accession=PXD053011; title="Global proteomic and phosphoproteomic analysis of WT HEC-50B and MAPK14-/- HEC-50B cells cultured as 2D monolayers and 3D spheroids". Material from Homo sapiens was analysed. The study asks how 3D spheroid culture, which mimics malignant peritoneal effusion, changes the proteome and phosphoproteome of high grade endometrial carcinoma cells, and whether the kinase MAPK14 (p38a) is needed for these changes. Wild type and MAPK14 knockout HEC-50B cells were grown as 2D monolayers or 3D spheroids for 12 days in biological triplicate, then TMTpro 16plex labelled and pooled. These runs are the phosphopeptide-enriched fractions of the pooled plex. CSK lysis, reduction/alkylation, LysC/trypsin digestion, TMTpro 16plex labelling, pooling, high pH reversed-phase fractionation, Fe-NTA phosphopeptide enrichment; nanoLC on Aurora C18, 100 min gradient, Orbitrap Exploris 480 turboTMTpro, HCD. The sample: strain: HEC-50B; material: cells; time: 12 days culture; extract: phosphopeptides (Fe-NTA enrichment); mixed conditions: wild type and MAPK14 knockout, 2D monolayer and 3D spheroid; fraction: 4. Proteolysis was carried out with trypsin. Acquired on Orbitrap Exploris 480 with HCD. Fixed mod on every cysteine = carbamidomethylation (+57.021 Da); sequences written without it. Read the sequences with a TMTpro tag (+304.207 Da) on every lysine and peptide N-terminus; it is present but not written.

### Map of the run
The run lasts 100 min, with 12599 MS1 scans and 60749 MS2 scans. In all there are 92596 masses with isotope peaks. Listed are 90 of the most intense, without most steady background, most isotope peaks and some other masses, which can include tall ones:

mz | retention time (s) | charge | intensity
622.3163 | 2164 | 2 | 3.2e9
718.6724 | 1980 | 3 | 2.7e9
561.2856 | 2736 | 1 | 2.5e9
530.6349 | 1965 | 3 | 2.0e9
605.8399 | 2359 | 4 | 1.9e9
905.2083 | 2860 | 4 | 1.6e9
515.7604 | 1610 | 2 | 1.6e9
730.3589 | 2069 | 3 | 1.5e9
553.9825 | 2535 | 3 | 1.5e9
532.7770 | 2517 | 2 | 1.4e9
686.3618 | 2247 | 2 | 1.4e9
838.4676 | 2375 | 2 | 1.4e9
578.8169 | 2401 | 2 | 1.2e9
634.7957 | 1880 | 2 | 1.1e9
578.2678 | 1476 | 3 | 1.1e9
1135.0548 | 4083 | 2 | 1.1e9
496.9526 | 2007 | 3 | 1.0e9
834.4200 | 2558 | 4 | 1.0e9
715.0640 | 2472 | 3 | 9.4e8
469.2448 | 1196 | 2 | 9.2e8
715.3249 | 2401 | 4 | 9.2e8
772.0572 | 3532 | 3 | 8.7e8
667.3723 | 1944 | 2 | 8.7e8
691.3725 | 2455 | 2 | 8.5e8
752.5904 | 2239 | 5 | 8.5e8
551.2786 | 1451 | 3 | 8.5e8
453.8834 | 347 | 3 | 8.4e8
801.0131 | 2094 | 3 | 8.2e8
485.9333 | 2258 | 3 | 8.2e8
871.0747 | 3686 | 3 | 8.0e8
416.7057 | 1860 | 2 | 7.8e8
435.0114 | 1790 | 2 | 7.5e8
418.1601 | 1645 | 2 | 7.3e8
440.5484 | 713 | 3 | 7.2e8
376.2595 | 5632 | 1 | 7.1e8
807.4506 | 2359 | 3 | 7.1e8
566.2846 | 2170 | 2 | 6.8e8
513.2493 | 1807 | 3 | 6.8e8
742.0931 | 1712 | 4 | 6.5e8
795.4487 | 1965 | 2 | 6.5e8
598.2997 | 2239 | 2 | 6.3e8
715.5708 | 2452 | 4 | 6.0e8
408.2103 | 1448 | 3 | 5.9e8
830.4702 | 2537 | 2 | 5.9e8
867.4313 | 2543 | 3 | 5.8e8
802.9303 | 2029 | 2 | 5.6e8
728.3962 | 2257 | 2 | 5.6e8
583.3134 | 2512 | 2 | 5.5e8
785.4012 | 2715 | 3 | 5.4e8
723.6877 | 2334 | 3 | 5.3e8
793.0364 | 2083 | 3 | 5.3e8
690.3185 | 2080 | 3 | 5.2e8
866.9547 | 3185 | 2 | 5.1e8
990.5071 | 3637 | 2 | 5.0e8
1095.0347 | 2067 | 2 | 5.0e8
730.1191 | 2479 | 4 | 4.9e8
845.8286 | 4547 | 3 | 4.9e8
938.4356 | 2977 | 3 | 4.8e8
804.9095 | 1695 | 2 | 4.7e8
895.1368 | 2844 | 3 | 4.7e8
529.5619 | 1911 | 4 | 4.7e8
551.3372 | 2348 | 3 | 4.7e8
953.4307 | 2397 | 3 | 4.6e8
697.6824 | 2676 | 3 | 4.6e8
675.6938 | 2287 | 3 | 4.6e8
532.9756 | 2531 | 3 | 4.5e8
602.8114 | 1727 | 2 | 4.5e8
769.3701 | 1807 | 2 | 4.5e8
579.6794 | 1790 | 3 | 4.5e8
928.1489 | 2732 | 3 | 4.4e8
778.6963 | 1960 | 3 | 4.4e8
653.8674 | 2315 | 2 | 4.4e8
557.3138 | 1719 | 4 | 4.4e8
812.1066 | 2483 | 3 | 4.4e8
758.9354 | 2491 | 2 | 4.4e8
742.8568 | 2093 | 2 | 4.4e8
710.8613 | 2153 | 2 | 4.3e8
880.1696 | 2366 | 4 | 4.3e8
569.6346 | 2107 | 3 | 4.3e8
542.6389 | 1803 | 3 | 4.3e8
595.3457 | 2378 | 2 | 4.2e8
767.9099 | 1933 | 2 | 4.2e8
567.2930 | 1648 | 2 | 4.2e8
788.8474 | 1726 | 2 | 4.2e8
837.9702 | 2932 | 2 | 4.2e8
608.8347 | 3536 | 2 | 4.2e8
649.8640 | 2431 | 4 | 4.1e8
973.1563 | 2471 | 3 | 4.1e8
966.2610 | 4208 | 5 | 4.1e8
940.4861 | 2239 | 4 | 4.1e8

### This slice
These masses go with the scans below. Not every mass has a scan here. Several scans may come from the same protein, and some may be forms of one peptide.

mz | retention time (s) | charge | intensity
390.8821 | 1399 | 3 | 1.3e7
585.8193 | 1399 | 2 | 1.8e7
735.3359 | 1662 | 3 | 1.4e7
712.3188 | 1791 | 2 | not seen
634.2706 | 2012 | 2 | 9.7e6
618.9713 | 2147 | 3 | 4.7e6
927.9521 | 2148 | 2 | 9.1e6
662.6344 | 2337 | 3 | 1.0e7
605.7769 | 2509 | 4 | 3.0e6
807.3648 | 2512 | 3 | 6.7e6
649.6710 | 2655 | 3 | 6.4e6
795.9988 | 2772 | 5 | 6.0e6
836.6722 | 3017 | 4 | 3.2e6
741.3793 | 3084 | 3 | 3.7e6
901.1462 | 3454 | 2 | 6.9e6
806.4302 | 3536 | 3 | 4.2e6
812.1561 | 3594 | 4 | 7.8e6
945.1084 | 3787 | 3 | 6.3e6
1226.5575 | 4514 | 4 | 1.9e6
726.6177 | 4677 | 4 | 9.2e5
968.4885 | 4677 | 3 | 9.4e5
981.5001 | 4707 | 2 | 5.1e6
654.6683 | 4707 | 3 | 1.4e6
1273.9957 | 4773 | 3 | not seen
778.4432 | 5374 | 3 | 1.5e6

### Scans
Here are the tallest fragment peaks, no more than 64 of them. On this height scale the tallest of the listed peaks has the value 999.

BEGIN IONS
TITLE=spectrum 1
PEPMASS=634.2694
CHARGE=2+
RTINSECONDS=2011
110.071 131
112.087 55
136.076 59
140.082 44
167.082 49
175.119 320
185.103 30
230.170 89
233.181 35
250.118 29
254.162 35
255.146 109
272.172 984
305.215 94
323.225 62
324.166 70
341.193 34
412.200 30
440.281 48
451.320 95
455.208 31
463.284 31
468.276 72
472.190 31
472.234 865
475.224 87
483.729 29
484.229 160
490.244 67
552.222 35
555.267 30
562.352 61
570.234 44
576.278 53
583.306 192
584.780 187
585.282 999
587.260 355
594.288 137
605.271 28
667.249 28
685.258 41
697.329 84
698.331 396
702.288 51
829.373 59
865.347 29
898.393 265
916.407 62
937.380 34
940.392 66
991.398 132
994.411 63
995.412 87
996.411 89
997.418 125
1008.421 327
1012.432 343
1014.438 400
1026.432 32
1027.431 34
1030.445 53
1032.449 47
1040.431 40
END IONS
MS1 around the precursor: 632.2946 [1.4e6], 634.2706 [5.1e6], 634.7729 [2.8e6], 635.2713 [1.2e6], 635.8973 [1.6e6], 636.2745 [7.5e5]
Sequences that fit:
* YDDMS[Phospho]PR, probability 99%
Source protein: Heterogeneous nuclear ribonucleoprotein K (HNRNPK, P61978)
What each peak is: 112.087 (imm. R-NH3) | 136.076 (imm. Y) | 175.119 (y1) | 254.162 (y2-H2O) | 255.146 (y2-NH3) | 272.172 (y2) | 305.215 (whole tag) | 341.193 (y3-H3PO4) | 440.281 (a1) | 468.276 (b1) | 472.234 (y4-H3PO4) | 583.306 (b2) | 585.282 (prec-H3PO4++) | 587.260 (y5-H3PO4) | 698.331 (b3) | 702.288 (y6-H3PO4) | 829.373 (b4) | 898.393 (b5-H3PO4)

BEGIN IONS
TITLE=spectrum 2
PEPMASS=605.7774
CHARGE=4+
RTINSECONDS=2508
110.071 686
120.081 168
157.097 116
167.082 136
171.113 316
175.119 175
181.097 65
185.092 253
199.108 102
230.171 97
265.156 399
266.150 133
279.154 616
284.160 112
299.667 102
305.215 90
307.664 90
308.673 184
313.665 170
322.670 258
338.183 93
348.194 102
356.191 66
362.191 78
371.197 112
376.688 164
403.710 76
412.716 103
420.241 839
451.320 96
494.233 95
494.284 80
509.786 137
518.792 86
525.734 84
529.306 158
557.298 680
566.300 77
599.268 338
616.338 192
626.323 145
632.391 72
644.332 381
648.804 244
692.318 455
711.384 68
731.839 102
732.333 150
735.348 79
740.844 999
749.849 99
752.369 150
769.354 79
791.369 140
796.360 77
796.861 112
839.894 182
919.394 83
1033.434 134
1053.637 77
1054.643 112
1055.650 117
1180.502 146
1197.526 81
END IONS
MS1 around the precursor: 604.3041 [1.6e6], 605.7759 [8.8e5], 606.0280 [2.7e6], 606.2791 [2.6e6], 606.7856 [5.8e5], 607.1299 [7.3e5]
Sequences that fit:
* DHSPTPSVFNS[Phospho]DEERYR, probability 99%
Source protein: Pre-mRNA 3'-end-processing factor FIP1 (FIP1L1, Q6UN15)
What each peak is: 110.071 (imm. H) | 120.081 (imm. F) | 157.097 (internal SP-CO) | 167.082 (internal SP-H2O) | 171.113 (internal PT-CO) | 175.119 (y1) | 181.097 (internal PT-H2O) | 185.092 (internal SP) | 199.108 (internal PT) | 266.150 (internal PSV-H2O) | 279.154 (b2++) | 284.160 (internal PSV) | 305.215 (whole tag) | 313.665 (b3-H2O++) | 322.670 (b3++) | 338.183 (y2) | 362.191 (b4-H2O++) | 371.197 (b4++) | 376.688 (y5++) | 412.716 (b5-H2O++) | 420.241 (b1) | 494.284 (y3) | 525.734 (y8-H3PO4++) | 529.306 (a2) | 557.298 (b2) | 599.268 (y9-H3PO4++) | 616.338 (a3) | 626.323 (b3-H2O) | 644.332 (b3) | 648.804 (y10-H3PO4++) | 692.318 (y11-H3PO4++) | 735.348 (y5-NH3) | 740.844 (y12-H3PO4++) | 752.369 (y5) | 791.369 (y13-H3PO4++) | 839.894 (y14-H3PO4++) | 1197.526 (y9-H3PO4)

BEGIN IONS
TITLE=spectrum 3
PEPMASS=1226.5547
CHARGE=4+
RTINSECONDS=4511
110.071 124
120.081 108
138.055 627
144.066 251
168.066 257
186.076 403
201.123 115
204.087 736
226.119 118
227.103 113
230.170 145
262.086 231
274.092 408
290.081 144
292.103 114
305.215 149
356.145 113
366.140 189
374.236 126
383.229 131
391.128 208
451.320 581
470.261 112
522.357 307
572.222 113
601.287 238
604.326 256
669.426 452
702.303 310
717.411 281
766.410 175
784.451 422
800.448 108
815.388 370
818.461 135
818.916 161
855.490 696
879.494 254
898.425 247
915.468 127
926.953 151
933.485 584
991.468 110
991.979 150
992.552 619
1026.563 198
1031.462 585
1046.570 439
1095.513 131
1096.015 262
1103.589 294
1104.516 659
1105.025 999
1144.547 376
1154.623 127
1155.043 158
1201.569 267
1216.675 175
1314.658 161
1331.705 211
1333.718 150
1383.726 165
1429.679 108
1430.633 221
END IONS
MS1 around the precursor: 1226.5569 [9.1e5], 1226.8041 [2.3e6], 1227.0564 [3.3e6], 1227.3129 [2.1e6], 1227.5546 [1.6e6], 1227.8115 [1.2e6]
Sequences that fit:
* S[Phospho]TELTDLGLDSLDNSVTCECTPEETDSSENNLHADFAK, probability 70%
* ST[Phospho]ELTDLGLDSLDNSVTCECTPEETDSSENNLHADFAK, probability 25%
The site of the modification is ambiguous.
Source protein: Dedicator of cytokinesis protein 10 (DOCK10, Q96BY6)
What each peak is for the leading candidate: 110.071 (imm. H) | 120.081 (imm. F) | 201.123 (internal SL) | 227.103 (internal PE) | 262.086 (internal TC) | 290.081 (internal CE) | 305.215 (whole tag) | 356.145 (internal PEE) | 391.128 (internal TCE) | 451.320 (y1) | 522.357 (y2) | 572.222 (internal PEETD) | 604.326 (b3-H3PO4) | 669.426 (y3) | 702.303 (b3) | 717.411 (b4-H3PO4) | 784.451 (y4) | 815.388 (b4) | 818.461 (b5-H3PO4) | 818.916 (y12++) | 855.490 (y5) | 898.425 (b5-H2O) | 926.953 (y14++) | 933.485 (b6-H3PO4) | 991.468 (y15++) | 992.552 (y6) | 1031.462 (b6) | 1046.570 (b7-H3PO4) | 1095.513 (y17-H2O++) | 1096.015 (y17-NH3++) | 1103.589 (b8-H3PO4) | 1104.516 (y17++) | 1105.025 (y17++ iso1) | 1144.547 (b7) | 1155.043 (y18++) | 1201.569 (b8) | 1216.675 (b9-H3PO4) | 1314.658 (b9) | 1331.705 (b10-H3PO4) | 1333.718 (y9) | 1429.679 (b10)

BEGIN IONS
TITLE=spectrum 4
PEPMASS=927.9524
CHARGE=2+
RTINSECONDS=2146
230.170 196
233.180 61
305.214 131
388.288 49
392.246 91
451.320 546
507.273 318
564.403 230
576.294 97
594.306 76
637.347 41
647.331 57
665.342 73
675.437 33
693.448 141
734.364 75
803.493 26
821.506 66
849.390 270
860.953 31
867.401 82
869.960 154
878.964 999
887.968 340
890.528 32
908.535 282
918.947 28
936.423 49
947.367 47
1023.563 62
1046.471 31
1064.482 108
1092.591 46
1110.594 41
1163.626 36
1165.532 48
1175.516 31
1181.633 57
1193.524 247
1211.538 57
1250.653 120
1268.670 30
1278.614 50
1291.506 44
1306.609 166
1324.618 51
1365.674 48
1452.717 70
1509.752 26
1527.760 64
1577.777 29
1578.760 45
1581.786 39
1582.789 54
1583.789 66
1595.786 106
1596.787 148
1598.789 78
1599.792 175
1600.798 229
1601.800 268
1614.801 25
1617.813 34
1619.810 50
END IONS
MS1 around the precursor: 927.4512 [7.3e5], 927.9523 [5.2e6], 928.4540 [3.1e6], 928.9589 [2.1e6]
Sequences that fit:
* SDSAS[Phospho]DSQEIK, probability 90%
* SDS[Phospho]ASDSQEIK, probability 10%
The site of the modification is ambiguous.
Source protein: Glycylpeptide N-tetradecanoyltransferase 2 (NMT2, O60551)
What each peak is for the leading candidate: 305.214 (whole tag) | 392.246 (b1) | 451.320 (y1) | 507.273 (b2) | 564.403 (y2) | 576.294 (b3-H2O) | 594.306 (b3) | 637.347 (a4) | 647.331 (b4-H2O) | 665.342 (b4) | 675.437 (y3-H2O) | 693.448 (y3) | 734.364 (b5-H3PO4) | 803.493 (y4-H2O) | 821.506 (y4) | 849.390 (b6-H3PO4) | 878.964 (prec-H3PO4++) | 890.528 (y5-H2O) | 908.535 (y5) | 918.947 (prec-H2O++) | 936.423 (b7-H3PO4) | 947.367 (b6) | 1023.563 (y6) | 1064.482 (b8-H3PO4) | 1092.591 (y7-H3PO4) | 1163.626 (y8-H3PO4) | 1193.524 (b9-H3PO4) | 1250.653 (y9-H3PO4) | 1291.506 (b9) | 1306.609 (b10-H3PO4) | 1365.674 (y10-H3PO4)

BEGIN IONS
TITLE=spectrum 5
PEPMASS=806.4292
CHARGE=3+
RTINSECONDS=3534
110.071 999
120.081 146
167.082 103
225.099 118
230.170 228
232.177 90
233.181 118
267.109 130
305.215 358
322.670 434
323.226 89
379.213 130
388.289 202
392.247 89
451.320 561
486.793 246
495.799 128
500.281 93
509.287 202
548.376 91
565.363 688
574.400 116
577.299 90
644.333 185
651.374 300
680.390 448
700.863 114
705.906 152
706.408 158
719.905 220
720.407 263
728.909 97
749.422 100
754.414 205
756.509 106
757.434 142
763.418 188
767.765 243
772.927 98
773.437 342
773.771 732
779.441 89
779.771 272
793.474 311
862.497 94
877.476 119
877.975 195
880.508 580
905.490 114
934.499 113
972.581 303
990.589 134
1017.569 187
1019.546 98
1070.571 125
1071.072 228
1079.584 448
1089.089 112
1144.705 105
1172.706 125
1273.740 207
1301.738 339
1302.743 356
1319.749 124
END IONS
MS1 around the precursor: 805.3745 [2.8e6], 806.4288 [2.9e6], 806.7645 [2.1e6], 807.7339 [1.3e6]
Sequences that fit:
* LRLS[Phospho]TDTVEHSLDNK picked at isotope +1, probability 50%
* LRLSTDT[Phospho]VEHSLDNK picked at isotope +1, probability 35%
* LRLST[Phospho]DTVEHSLDNK picked at isotope +1, probability 10%
The site of the modification is ambiguous.
Source protein: Caspase-2 (CASP2, P42575)
What each peak is for the leading candidate: 110.071 (imm. H) | 225.099 (internal HS) | 267.109 (internal EH) | 305.215 (whole tag) | 451.320 (y1) | 486.793 (b6-H3PO4++) | 500.281 (y6-H2O++) | 509.287 (y6++) | 565.363 (y2) | 574.400 (b2) | 577.299 (b7-H2O++) | 651.374 (b9-H3PO4++) | 680.390 (y3) | 719.905 (b10-H3PO4++) | 720.407 (b10-H3PO4++ iso1) | 756.509 (b4-H3PO4) | 763.418 (b11-H3PO4++) | 773.437 (prec-H3PO4+++) | 773.771 (prec-H3PO4+++ iso1) | 793.474 (y4) | 862.497 (y5-H2O) | 877.476 (b13-H3PO4++) | 877.975 (b13-H3PO4++ iso1) | 880.508 (y5) | 934.499 (b14-H3PO4++) | 972.581 (b6-H3PO4) | 1017.569 (y6) | 1172.706 (b8-H3PO4) | 1301.738 (b9-H3PO4) | 1302.743 (b9-H3PO4 iso1)

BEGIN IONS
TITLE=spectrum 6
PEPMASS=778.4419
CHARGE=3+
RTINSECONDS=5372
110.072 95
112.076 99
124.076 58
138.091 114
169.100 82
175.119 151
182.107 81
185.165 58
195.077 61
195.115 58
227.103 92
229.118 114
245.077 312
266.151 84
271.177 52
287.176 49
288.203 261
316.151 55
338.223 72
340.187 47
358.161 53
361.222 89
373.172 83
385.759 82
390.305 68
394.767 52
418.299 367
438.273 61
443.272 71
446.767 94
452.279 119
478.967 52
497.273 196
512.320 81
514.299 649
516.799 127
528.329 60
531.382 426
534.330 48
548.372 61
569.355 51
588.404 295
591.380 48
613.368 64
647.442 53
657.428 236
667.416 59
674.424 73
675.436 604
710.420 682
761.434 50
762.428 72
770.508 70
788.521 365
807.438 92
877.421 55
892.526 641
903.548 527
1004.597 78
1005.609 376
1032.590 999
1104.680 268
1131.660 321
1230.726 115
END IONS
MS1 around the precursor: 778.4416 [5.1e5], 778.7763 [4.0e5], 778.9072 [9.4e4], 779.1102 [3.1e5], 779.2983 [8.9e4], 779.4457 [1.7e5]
Sequences that fit:
* LLGSLDEVVLLS[Phospho]PVPELR, probability 99%
Source protein: Anaphase-promoting complex subunit 1 (ANAPC1, Q9H1A4)
What each peak is: 175.119 (y1) | 227.103 (internal PE) | 229.118 (internal LD) | 245.077 (internal DE) | 271.177 (y2-NH3) | 288.203 (y2) | 316.151 (internal SLD) | 340.187 (internal PEL) | 358.161 (internal LDE) | 373.172 (internal GSLD) | 390.305 (a1) | 418.299 (b1) | 446.767 (y8-H3PO4++) | 497.273 (y4-NH3) | 514.299 (y4) | 531.382 (b2) | 588.404 (b3) | 613.368 (y5) | 647.442 (a4) | 657.428 (b4-H2O) | 675.436 (b4) | 710.420 (y6) | 770.508 (b5-H2O) | 788.521 (b5) | 877.421 (y7) | 892.526 (y8-H3PO4) | 903.548 (b6) | 1004.597 (a7) | 1005.609 (y9-H3PO4) | 1032.590 (b7) | 1104.680 (y10-H3PO4) | 1131.660 (b8) | 1230.726 (b9)

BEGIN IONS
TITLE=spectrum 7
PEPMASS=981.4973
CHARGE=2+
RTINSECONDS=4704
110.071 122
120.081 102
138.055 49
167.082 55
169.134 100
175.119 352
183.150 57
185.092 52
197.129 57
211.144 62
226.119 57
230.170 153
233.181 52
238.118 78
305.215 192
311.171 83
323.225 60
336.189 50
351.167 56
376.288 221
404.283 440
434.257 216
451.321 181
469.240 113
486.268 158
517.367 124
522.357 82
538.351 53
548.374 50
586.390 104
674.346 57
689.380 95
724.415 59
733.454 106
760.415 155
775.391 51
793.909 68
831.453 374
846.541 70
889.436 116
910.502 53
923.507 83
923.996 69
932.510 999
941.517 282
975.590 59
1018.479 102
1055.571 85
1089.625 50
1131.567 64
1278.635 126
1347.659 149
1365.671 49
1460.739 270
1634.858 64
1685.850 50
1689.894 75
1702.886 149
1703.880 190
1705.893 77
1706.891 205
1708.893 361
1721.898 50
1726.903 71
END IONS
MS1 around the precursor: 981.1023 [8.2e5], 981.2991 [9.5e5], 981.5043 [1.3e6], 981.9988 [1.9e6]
Sequences that fit:
* VIS[Phospho]FIENTSTPVDR, probability 99%
Source protein: TBC1 domain family member 23 (TBC1D23, Q9NUY8)
What each peak is: 120.081 (imm. F) | 169.134 (internal PV-CO) | 175.119 (y1) | 197.129 (internal PV) | 305.215 (whole tag) | 376.288 (a1) | 404.283 (b1) | 469.240 (y4-NH3) | 486.268 (y4) | 517.367 (b2) | 586.390 (b3-H3PO4) | 674.346 (y6) | 733.454 (b4-H3PO4) | 775.391 (y7) | 846.541 (b5-H3PO4) | 889.436 (y8) | 932.510 (prec-H3PO4++) | 975.590 (b6-H3PO4) | 1018.479 (y9) | 1089.625 (b7-H3PO4) | 1131.567 (y10) | 1278.635 (y11) | 1347.659 (y12-H3PO4) | 1460.739 (y13-H3PO4) | 1689.894 (b13-H3PO4)

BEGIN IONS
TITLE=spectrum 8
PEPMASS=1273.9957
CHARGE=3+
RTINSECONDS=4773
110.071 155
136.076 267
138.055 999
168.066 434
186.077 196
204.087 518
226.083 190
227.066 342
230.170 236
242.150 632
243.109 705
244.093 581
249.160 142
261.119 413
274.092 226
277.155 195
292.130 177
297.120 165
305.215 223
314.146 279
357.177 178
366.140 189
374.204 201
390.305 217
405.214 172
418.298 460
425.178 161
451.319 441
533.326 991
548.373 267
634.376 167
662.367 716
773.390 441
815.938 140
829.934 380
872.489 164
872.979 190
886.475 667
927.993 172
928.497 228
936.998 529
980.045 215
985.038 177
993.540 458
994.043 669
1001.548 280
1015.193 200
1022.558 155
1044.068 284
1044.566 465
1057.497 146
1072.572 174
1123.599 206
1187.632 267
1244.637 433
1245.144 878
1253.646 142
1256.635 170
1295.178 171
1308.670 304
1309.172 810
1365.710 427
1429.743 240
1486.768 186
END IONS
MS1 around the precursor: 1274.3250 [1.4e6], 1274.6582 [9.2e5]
Sequences that fit:
* IDEPLEGSEDRIITITGTQDQIQNAQYLLQN, probability 99%
Source protein: Heterogeneous nuclear ribonucleoprotein K (HNRNPK, P61978)
What each peak is: 136.076 (imm. Y) | 242.150 (internal QI) | 243.109 (y2-H2O) | 244.093 (y2-NH3) | 249.160 (internal YL-CO) | 261.119 (y2) | 277.155 (internal YL) | 292.130 (internal QY) | 305.215 (whole tag) | 314.146 (internal QNA) | 357.177 (y3-NH3) | 374.204 (y3) | 390.305 (a1) | 405.214 (internal QYL) | 418.298 (b1) | 533.326 (b2) | 634.376 (a3) | 662.367 (b3) | 773.390 (b11++) | 829.934 (b12++) | 886.475 (b13++) | 927.993 (b14-H2O++) | 928.497 (b14-H2O++ iso1) | 936.998 (b14++) | 993.540 (b15++) | 994.043 (b15++ iso1) | 1001.548 (b6) | 1044.068 (b16++) | 1044.566 (b16++ iso1) | 1072.572 (b17++) | 1244.637 (b20++) | 1245.144 (b20++ iso1) | 1256.635 (b9-H2O) | 1308.670 (b21++) | 1309.172 (b21++ iso1)

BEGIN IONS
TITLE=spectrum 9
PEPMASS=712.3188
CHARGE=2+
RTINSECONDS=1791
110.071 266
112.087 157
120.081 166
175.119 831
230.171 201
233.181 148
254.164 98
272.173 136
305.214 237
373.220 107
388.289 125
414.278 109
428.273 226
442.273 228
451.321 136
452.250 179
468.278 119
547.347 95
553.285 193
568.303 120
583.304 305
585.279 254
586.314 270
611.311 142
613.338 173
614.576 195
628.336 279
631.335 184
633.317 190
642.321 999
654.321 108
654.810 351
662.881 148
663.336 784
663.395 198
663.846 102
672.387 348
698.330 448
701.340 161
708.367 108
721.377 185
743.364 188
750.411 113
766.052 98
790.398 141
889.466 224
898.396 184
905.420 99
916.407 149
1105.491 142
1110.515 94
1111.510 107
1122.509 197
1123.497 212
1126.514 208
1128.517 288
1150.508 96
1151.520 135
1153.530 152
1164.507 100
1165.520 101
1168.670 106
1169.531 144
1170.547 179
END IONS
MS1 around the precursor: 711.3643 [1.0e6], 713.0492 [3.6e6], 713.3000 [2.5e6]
Against scan 1, this peptide measures about 156.10 Da heavier. Recurring here: that scan's b1, b2, b3 and y1. Moved by the same mass: that scan's y2 to 428.273 (y3 here).
Sequences that fit:
* YDDMS[Phospho]PRR, probability 98%
Source protein: Heterogeneous nuclear ribonucleoprotein K (HNRNPK, P61978)
What each peak is: 112.087 (imm. R-NH3) | 175.119 (y1) | 305.214 (whole tag) | 428.273 (y3) | 468.278 (b1) | 583.304 (b2) | 628.336 (y5-H3PO4) | 663.336 (prec-H3PO4++) | 698.330 (b3) | 743.364 (y6-H3PO4) | 898.396 (b5-H3PO4)

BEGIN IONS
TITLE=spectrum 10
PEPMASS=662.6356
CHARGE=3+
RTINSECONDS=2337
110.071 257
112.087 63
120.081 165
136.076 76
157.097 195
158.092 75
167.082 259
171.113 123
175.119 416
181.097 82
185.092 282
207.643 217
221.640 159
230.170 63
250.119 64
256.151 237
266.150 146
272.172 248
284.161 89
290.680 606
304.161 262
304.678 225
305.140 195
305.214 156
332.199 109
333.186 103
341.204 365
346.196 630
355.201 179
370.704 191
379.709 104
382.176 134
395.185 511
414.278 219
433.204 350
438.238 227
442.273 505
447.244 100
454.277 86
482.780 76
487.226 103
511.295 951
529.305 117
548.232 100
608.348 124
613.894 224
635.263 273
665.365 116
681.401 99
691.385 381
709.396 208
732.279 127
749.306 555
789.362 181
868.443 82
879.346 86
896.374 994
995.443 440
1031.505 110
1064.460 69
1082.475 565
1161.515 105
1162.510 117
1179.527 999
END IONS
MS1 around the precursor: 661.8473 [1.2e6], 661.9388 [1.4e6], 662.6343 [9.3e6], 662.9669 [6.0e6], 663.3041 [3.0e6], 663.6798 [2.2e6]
Sequences that fit:
* HS[Phospho]PTPSVFNSDEER, probability 99%
Source protein: Pre-mRNA 3'-end-processing factor FIP1 (FIP1L1, Q6UN15)
What each peak is: 110.071 (imm. H) | 112.087 (imm. R-NH3) | 120.081 (imm. F) | 157.097 (internal PS-CO) | 158.092 (y1-NH3) | 167.082 (internal PS-H2O) | 175.119 (y1) | 185.092 (internal PS) | 221.640 (b1++) | 256.151 (b2-H3PO4++) | 266.150 (internal PSV-H2O) | 284.161 (internal PSV) | 304.161 (y2) | 304.678 (b3-H3PO4++) | 305.140 (b2++) | 305.214 (whole tag) | 355.201 (b4-H3PO4++) | 395.185 (b4-H2O++) | 414.278 (a1) | 433.204 (y3) | 442.273 (b1) | 447.244 (b6-H3PO4++) | 487.226 (b6-H2O++) | 511.295 (b2-H3PO4) | 548.232 (y4) | 608.348 (b3-H3PO4) | 635.263 (y5) | 709.396 (b4-H3PO4) | 732.279 (y6-NH3) | 749.306 (y6) | 789.362 (b4-H2O) | 879.346 (y7-NH3) | 896.374 (y7) | 995.443 (y8) | 1064.460 (y9-H2O) | 1082.475 (y9) | 1161.515 (y10-H2O) | 1162.510 (y10-NH3) | 1179.527 (y10)

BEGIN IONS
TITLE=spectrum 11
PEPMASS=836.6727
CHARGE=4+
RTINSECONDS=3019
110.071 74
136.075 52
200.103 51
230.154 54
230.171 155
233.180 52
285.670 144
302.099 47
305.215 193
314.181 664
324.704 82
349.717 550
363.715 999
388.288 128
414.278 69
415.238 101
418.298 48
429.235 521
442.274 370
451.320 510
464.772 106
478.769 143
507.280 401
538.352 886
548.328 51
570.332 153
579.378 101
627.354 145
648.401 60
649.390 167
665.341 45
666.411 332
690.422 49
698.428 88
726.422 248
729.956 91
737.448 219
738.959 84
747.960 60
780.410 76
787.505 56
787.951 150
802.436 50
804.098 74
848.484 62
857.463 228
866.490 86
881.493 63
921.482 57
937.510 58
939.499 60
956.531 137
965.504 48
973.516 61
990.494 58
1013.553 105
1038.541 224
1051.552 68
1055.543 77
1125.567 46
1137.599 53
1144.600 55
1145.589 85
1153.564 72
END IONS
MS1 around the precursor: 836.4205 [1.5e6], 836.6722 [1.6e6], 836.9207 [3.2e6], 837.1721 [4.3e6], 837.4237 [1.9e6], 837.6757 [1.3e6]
Sequences that fit:
* HQGVMVGMGQKDS[Phospho]YVGDEAQSK, probability 98%
Source protein: Actin, cytoplasmic 2 (ACTG1, P63261) (or a close relative)
What each peak is: 110.071 (imm. H) | 136.075 (imm. Y) | 200.103 (internal AQ) | 285.670 (b2++) | 302.099 (internal GDE) | 305.215 (whole tag) | 314.181 (b3++) | 324.704 (y3-H2O++) | 363.715 (b4++) | 414.278 (a1) | 429.235 (b5++) | 442.274 (b1) | 451.320 (y1) | 478.769 (b6++) | 507.280 (b7++) | 538.352 (y2) | 570.332 (b2) | 627.354 (b3) | 648.401 (y3-H2O) | 649.390 (y3-NH3) | 665.341 (b10++) | 666.411 (y3) | 698.428 (a4) | 726.422 (b4) | 737.448 (y4) | 848.484 (y5-H2O) | 857.463 (b5) | 866.490 (y5) | 881.493 (b11++) | 939.499 (b6-NH3) | 956.531 (b6) | 973.516 (b13-H3PO4++) | 1013.553 (b7) | 1038.541 (y7) | 1051.552 (y14-H3PO4++) | 1137.599 (y8) | 1144.600 (b8) | 1145.589 (y16-H3PO4++) | 1153.564 (b15++)

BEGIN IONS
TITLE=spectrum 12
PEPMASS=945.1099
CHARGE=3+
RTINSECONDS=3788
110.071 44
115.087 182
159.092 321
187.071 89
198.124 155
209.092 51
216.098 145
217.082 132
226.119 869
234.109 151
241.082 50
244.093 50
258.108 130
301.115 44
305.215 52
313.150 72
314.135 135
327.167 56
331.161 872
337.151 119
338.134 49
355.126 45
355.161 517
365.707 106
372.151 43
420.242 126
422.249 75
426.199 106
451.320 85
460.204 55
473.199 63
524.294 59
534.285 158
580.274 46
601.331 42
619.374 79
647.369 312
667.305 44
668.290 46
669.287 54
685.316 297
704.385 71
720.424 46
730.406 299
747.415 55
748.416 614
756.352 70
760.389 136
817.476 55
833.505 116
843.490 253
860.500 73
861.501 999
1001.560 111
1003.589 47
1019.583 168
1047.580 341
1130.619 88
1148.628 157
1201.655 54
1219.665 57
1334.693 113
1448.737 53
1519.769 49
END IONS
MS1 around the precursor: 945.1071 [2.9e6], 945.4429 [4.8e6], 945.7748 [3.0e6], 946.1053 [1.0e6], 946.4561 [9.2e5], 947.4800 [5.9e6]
Sequences that fit:
* DNLTLWTADNAGEEGGEAPQEPQS, probability 99%
Source protein: 14-3-3 protein sigma (SFN, P31947)
What each peak is: 159.092 (imm. W) | 187.071 (internal AD) | 198.124 (internal PQ-CO) | 216.098 (y2-H2O) | 217.082 (y2-NH3) | 226.119 (internal PQ) | 234.109 (y2) | 244.093 (internal EGG) | 258.108 (internal QE) | 301.115 (internal ADN) | 305.215 (whole tag) | 313.150 (y3-H2O) | 314.135 (y3-NH3) | 331.161 (y3) | 337.151 (internal PQE-H2O) | 355.161 (internal PQE) | 372.151 (internal ADNA) | 420.242 (b1) | 426.199 (internal EAPQ) | 460.204 (y4) | 534.285 (b2) | 580.274 (internal PQEPQ) | 619.374 (a3) | 647.369 (b3) | 667.305 (y6-H2O) | 668.290 (y6-NH3) | 685.316 (y6) | 720.424 (a4) | 730.406 (b4-H2O) | 748.416 (b4) | 756.352 (y7) | 833.505 (a5) | 843.490 (b5-H2O) | 861.501 (b5) | 1019.583 (a6) | 1047.580 (b6) | 1130.619 (b7-H2O) | 1148.628 (b7) | 1201.655 (b8-H2O) | 1219.665 (b8) | 1334.693 (b9) | 1448.737 (b10) | 1519.769 (b11)

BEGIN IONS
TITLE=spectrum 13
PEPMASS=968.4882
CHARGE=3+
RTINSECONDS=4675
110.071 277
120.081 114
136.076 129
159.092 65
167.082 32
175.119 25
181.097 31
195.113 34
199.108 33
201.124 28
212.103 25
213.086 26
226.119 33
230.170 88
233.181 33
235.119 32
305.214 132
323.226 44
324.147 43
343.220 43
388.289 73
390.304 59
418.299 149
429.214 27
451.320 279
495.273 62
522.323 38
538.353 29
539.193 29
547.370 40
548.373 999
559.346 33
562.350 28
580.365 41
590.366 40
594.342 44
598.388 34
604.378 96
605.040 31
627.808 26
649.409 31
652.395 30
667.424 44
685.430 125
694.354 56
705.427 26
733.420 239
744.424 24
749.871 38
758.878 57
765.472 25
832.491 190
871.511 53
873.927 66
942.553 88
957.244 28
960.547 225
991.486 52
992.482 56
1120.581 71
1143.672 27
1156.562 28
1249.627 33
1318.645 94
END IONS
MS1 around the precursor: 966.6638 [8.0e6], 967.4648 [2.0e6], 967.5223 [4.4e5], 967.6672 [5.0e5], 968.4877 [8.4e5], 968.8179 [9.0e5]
Sequences that fit:
* LWEVQCES[Phospho]PTFTVAWHPK, probability 98%
Source protein: THO complex subunit 3 (THOC3, Q96J01)
What each peak is: 110.071 (imm. H) | 120.081 (imm. F) | 159.092 (imm. W) | 181.097 (internal PT-H2O) | 199.108 (internal PT) | 201.124 (internal TV) | 235.119 (internal HP) | 305.214 (whole tag) | 324.147 (internal WH) | 343.220 (y3++) | 390.304 (a1) | 418.299 (b1) | 451.320 (y1) | 548.373 (y2) | 604.378 (b2) | 667.424 (y3-H2O) | 685.430 (y3) | 705.427 (a3) | 733.420 (b3) | 744.424 (y10++) | 832.491 (b4) | 871.511 (y4) | 942.553 (y5) | 960.547 (b5) | 1120.581 (b6) | 1249.627 (b7) | 1318.645 (b8-H3PO4)

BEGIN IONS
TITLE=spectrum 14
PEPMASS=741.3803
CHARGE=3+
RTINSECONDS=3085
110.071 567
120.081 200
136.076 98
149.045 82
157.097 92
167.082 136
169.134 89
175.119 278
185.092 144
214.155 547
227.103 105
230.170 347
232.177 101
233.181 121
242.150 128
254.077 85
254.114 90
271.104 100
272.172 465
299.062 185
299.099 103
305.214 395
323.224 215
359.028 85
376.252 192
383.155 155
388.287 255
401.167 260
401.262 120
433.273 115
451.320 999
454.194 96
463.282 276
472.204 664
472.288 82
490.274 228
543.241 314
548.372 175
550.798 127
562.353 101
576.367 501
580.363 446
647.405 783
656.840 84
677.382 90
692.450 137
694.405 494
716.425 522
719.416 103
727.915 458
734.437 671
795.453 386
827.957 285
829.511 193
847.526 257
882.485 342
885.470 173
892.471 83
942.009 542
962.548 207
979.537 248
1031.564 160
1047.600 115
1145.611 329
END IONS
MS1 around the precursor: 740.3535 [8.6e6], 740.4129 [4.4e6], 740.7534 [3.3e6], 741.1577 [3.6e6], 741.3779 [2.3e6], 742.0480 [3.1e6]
Sequences that fit:
* ASLASLDS[Phospho]NPSTNEK, probability 99%
Source protein: Dedicator of cytokinesis protein 10 (DOCK10, Q96BY6)
What each peak is: 157.097 (internal PS-CO) | 167.082 (internal PS-H2O) | 185.092 (internal PS) | 305.214 (whole tag) | 376.252 (b1) | 451.320 (y1) | 463.282 (b2) | 490.274 (y6++) | 548.372 (a3) | 562.353 (y2-H2O) | 576.367 (b3) | 580.363 (y2) | 647.405 (b4) | 677.382 (y3-NH3) | 694.405 (y3) | 716.425 (b5-H2O) | 734.437 (b5) | 795.453 (y4) | 829.511 (b6-H2O) | 847.526 (b6) | 882.485 (y5) | 962.548 (b7) | 979.537 (y6) | 1031.564 (b8-H3PO4) | 1145.611 (b9-H3PO4)

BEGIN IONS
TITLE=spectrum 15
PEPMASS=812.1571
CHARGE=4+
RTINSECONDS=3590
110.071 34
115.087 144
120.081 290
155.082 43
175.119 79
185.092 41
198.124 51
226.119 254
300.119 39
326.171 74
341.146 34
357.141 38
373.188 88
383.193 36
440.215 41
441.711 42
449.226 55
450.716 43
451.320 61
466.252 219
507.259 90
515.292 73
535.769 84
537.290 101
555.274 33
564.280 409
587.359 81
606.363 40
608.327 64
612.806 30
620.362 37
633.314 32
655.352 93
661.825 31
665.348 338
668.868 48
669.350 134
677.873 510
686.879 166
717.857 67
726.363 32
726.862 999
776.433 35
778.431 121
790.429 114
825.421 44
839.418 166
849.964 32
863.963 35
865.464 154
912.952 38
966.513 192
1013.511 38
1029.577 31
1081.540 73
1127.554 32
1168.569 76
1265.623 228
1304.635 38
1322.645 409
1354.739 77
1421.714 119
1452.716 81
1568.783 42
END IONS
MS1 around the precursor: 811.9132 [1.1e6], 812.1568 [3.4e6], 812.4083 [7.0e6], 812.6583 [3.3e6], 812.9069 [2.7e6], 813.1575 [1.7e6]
Sequences that fit:
* RGS[Phospho]GSALGGPLDPQFVGPSDTSLGAAPGHR, probability 50%
* RGSGS[Phospho]ALGGPLDPQFVGPSDTSLGAAPGHR, probability 50%
The site of the modification is ambiguous.
Source protein: FYVE, RhoGEF and PH domain-containing protein 1 (FGD1, P98174)
What each peak is for the leading candidate: 110.071 (imm. H) | 120.081 (imm. F) | 155.082 (internal GP) | 175.119 (y1) | 185.092 (internal PS) | 198.124 (internal PQ-CO) | 226.119 (internal PQ) | 300.119 (internal PSD) | 326.171 (internal PLD) | 341.146 (internal DPQ) | 357.141 (internal GPSD) | 373.188 (internal PQF) | 383.193 (internal GPLD) | 441.711 (b6-H2O++) | 449.226 (y4-NH3) | 450.716 (b6++) | 466.252 (y4) | 507.259 (b7++) | 515.292 (b9-H3PO4++) | 535.769 (b8++) | 537.290 (y5) | 555.274 (b9-H2O++) | 564.280 (b9++) | 587.359 (b3-H3PO4) | 608.327 (y6) | 612.806 (b10++) | 620.362 (b11-H3PO4++) | 633.314 (y13++) | 661.825 (y14++) | 665.348 (y7) | 669.350 (b11++) | 677.873 (b12-H3PO4++) | 717.857 (b12-H2O++) | 726.862 (b12++) | 778.431 (y8) | 790.429 (b14-H3PO4++) | 839.418 (b14++) | 863.963 (b15-H3PO4++) | 865.464 (y9) | 912.952 (b15++) | 966.513 (y10) | 1013.511 (b7) | 1029.577 (b9-H3PO4) | 1081.540 (y11) | 1127.554 (b9) | 1168.569 (y12) | 1265.623 (y13) | 1304.635 (y14-H2O) | 1322.645 (y14) | 1354.739 (b12-H3PO4) | 1421.714 (y15) | 1452.716 (b12) | 1568.783 (y16)

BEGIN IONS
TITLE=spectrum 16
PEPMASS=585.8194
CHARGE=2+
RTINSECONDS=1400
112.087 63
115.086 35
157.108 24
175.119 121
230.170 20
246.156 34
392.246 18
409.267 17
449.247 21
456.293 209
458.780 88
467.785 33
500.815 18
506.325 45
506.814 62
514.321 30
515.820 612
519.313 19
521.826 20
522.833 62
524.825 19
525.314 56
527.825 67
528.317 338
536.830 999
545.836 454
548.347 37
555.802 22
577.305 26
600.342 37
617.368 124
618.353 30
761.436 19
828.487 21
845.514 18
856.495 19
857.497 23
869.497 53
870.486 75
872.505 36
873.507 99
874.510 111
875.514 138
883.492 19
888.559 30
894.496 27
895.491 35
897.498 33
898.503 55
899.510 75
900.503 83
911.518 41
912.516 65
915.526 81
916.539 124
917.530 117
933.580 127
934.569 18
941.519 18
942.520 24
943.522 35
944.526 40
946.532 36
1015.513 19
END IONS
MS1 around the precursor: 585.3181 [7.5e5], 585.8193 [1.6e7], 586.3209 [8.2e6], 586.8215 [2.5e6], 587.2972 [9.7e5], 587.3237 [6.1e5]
Sequences that fit:
* SRS[Phospho]PLAR, probability 99%
Source protein: F-box/WD repeat-containing protein 8 (FBXW8, Q8N3Y1)
What each peak is: 112.087 (imm. R-NH3) | 157.108 (y1-H2O) | 175.119 (y1) | 246.156 (y2) | 392.246 (b1) | 456.293 (y4) | 525.314 (y5-H3PO4) | 536.830 (prec-H3PO4++) | 548.347 (b2) | 577.305 (prec-NH3++) | 617.368 (b3-H3PO4)

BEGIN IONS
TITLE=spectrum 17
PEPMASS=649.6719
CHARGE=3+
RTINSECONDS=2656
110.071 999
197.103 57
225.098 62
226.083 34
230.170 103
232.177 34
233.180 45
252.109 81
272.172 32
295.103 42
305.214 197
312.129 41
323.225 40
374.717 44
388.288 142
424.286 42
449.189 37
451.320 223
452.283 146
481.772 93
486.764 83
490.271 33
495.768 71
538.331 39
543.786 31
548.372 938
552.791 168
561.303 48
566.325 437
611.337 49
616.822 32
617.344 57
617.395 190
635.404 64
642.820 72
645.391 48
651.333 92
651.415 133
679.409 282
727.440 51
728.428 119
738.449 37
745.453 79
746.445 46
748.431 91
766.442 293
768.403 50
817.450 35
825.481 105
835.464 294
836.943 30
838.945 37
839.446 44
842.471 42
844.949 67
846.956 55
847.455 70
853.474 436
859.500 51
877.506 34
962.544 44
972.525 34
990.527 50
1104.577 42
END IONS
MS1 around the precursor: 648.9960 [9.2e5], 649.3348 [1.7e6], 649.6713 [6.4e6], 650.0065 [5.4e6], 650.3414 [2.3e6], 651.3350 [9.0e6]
Sequences that fit:
* FNISSHNQS[Phospho]PK, probability 99%
Source protein: Anaphase-promoting complex subunit 1 (ANAPC1, Q9H1A4)
What each peak is: 110.071 (imm. H) | 197.103 (internal SH-CO) | 225.098 (internal SH) | 252.109 (internal HN) | 305.214 (whole tag) | 312.129 (internal SSH) | 424.286 (a1) | 451.320 (y1) | 452.283 (b1) | 486.764 (b6-H2O++) | 495.768 (b6++) | 538.331 (a2) | 543.786 (b7-H2O++) | 548.372 (y2) | 552.791 (b7++) | 566.325 (b2) | 616.822 (b8++) | 617.395 (y3-H3PO4) | 651.333 (b9-H3PO4++) | 651.415 (a3) | 679.409 (b3) | 738.449 (a4) | 745.453 (y4-H3PO4) | 748.431 (b4-H2O) | 766.442 (b4) | 825.481 (a5) | 835.464 (b5-H2O) | 853.474 (b5) | 859.500 (y5-H3PO4) | 962.544 (a6) | 972.525 (b6-H2O) | 990.527 (b6) | 1104.577 (b7)

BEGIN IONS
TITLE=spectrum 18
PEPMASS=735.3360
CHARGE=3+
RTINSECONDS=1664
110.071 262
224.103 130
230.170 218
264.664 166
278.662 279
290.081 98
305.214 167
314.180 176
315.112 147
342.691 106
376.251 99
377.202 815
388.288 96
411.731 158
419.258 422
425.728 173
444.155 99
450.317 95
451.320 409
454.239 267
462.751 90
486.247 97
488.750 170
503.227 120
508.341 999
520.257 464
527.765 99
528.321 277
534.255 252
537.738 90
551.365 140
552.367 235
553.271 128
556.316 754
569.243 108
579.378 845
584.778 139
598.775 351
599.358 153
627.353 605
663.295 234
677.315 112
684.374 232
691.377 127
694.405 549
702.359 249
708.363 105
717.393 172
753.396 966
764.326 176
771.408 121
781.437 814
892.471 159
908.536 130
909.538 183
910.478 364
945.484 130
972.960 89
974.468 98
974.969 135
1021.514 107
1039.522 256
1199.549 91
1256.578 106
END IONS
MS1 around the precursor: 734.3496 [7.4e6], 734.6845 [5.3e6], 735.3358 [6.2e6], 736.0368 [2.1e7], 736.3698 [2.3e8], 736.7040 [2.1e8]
Sequences that fit:
* NHAGS[Phospho]PGCEESDAGK, probability 99%
Source protein: Caspase-2 (CASP2, P42575)
What each peak is: 110.071 (imm. H) | 278.662 (b2++) | 290.081 (internal CE) | 305.214 (whole tag) | 314.180 (b3++) | 315.112 (internal PGC) | 342.691 (b4++) | 377.202 (b5-H3PO4++) | 419.258 (b1) | 425.728 (b6-H3PO4++) | 444.155 (internal PGCE) | 451.320 (y1) | 454.239 (b7-H3PO4++) | 503.227 (b7++) | 508.341 (y2) | 528.321 (a2) | 534.255 (b8-H3PO4++) | 556.316 (b2) | 579.378 (y3) | 598.775 (b9-H3PO4++) | 599.358 (a3) | 627.353 (b3) | 663.295 (b10-H3PO4++) | 677.315 (y10++) | 684.374 (b4) | 694.405 (y4) | 753.396 (b5-H3PO4) | 764.326 (b12-H3PO4++) | 781.437 (y5) | 892.471 (y6-H2O) | 910.478 (y6) | 1021.514 (y7-H2O) | 1039.522 (y7) | 1199.549 (y8) | 1256.578 (y9)

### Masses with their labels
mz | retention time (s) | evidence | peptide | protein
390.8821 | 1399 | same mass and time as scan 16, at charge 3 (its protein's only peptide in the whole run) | SRS[Phospho]PLAR | FBXW8 (rests on one peptide)
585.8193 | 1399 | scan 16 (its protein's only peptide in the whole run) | SRS[Phospho]PLAR | FBXW8 (rests on one peptide)
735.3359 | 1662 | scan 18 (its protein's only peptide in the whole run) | NHAGS[Phospho]PGCEESDAGK | CASP2 (rests on one peptide)
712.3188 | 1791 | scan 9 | YDDMS[Phospho]PRR | HNRNPK
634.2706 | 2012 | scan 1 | YDDMS[Phospho]PR | HNRNPK
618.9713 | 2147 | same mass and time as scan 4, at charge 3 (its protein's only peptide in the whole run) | SDSAS[Phospho]DSQEIK (site uncertain) | NMT2 (rests on one peptide)
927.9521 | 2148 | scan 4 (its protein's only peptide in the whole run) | SDSAS[Phospho]DSQEIK (site uncertain) | NMT2 (rests on one peptide)
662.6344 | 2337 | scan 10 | HS[Phospho]PTPSVFNSDEER | FIP1L1
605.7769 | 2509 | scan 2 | DHSPTPSVFNS[Phospho]DEERYR | FIP1L1
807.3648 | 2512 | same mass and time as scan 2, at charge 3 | DHSPTPSVFNS[Phospho]DEERYR | FIP1L1
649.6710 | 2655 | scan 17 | FNISSHNQS[Phospho]PK | ANAPC1
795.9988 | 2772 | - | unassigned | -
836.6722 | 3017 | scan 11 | HQGVMVGMGQKDS[Phospho]YVGDEAQSK | ACTG1 (or a close relative)
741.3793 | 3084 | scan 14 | ASLASLDS[Phospho]NPSTNEK | DOCK10
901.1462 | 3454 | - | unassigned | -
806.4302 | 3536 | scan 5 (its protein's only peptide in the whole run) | LRLS[Phospho]TDTVEHSLDNK picked at isotope +1 (site uncertain) | CASP2 (rests on one peptide)
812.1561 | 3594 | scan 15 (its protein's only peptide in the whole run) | RGS[Phospho]GSALGGPLDPQFVGPSDTSLGAAPGHR (site uncertain) | FGD1 (rests on one peptide)
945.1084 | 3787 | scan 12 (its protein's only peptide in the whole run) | DNLTLWTADNAGEEGGEAPQEPQS | SFN (rests on one peptide)
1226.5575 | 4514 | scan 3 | S[Phospho]TELTDLGLDSLDNSVTCECTPEETDSSENNLHADFAK (site uncertain) | DOCK10
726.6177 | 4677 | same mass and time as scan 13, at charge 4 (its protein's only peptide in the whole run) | LWEVQCES[Phospho]PTFTVAWHPK | THOC3 (rests on one peptide)
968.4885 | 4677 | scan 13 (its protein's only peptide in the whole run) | LWEVQCES[Phospho]PTFTVAWHPK | THOC3 (rests on one peptide)
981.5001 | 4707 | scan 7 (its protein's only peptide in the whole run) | VIS[Phospho]FIENTSTPVDR | TBC1D23 (rests on one peptide)
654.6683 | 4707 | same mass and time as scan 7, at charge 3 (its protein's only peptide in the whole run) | VIS[Phospho]FIENTSTPVDR | TBC1D23 (rests on one peptide)
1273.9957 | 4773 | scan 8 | IDEPLEGSEDRIITITGTQDQIQNAQYLLQN | HNRNPK
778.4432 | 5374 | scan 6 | LLGSLDEVVLLS[Phospho]PVPELR | ANAPC1

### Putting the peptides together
- Scans 1, 8 and 9: 3 peptides of Heterogeneous nuclear ribonucleoprotein K (HNRNPK, P61978). These scans cover residues 280-287 and 423-453 of its 463 residues.
- Scans 2 and 10: 2 peptides of Pre-mRNA 3'-end-processing factor FIP1 (FIP1L1, Q6UN15). These scans cover residues 490-506 of its 594 residues.
- Scans 3 and 14: 2 peptides of Dedicator of cytokinesis protein 10 (DOCK10, Q96BY6). These scans cover residues 302-339 and 1288-1302 of its 2186 residues.
- Scans 5 and 18: 2 peptides of Caspase-2 (CASP2, P42575). These scans cover residues 154-168 and 336-350 of its 452 residues.
- Scans 6 and 17: 2 peptides of Anaphase-promoting complex subunit 1 (ANAPC1, Q9H1A4). These scans cover residues 369-379 and 544-561 of its 1944 residues.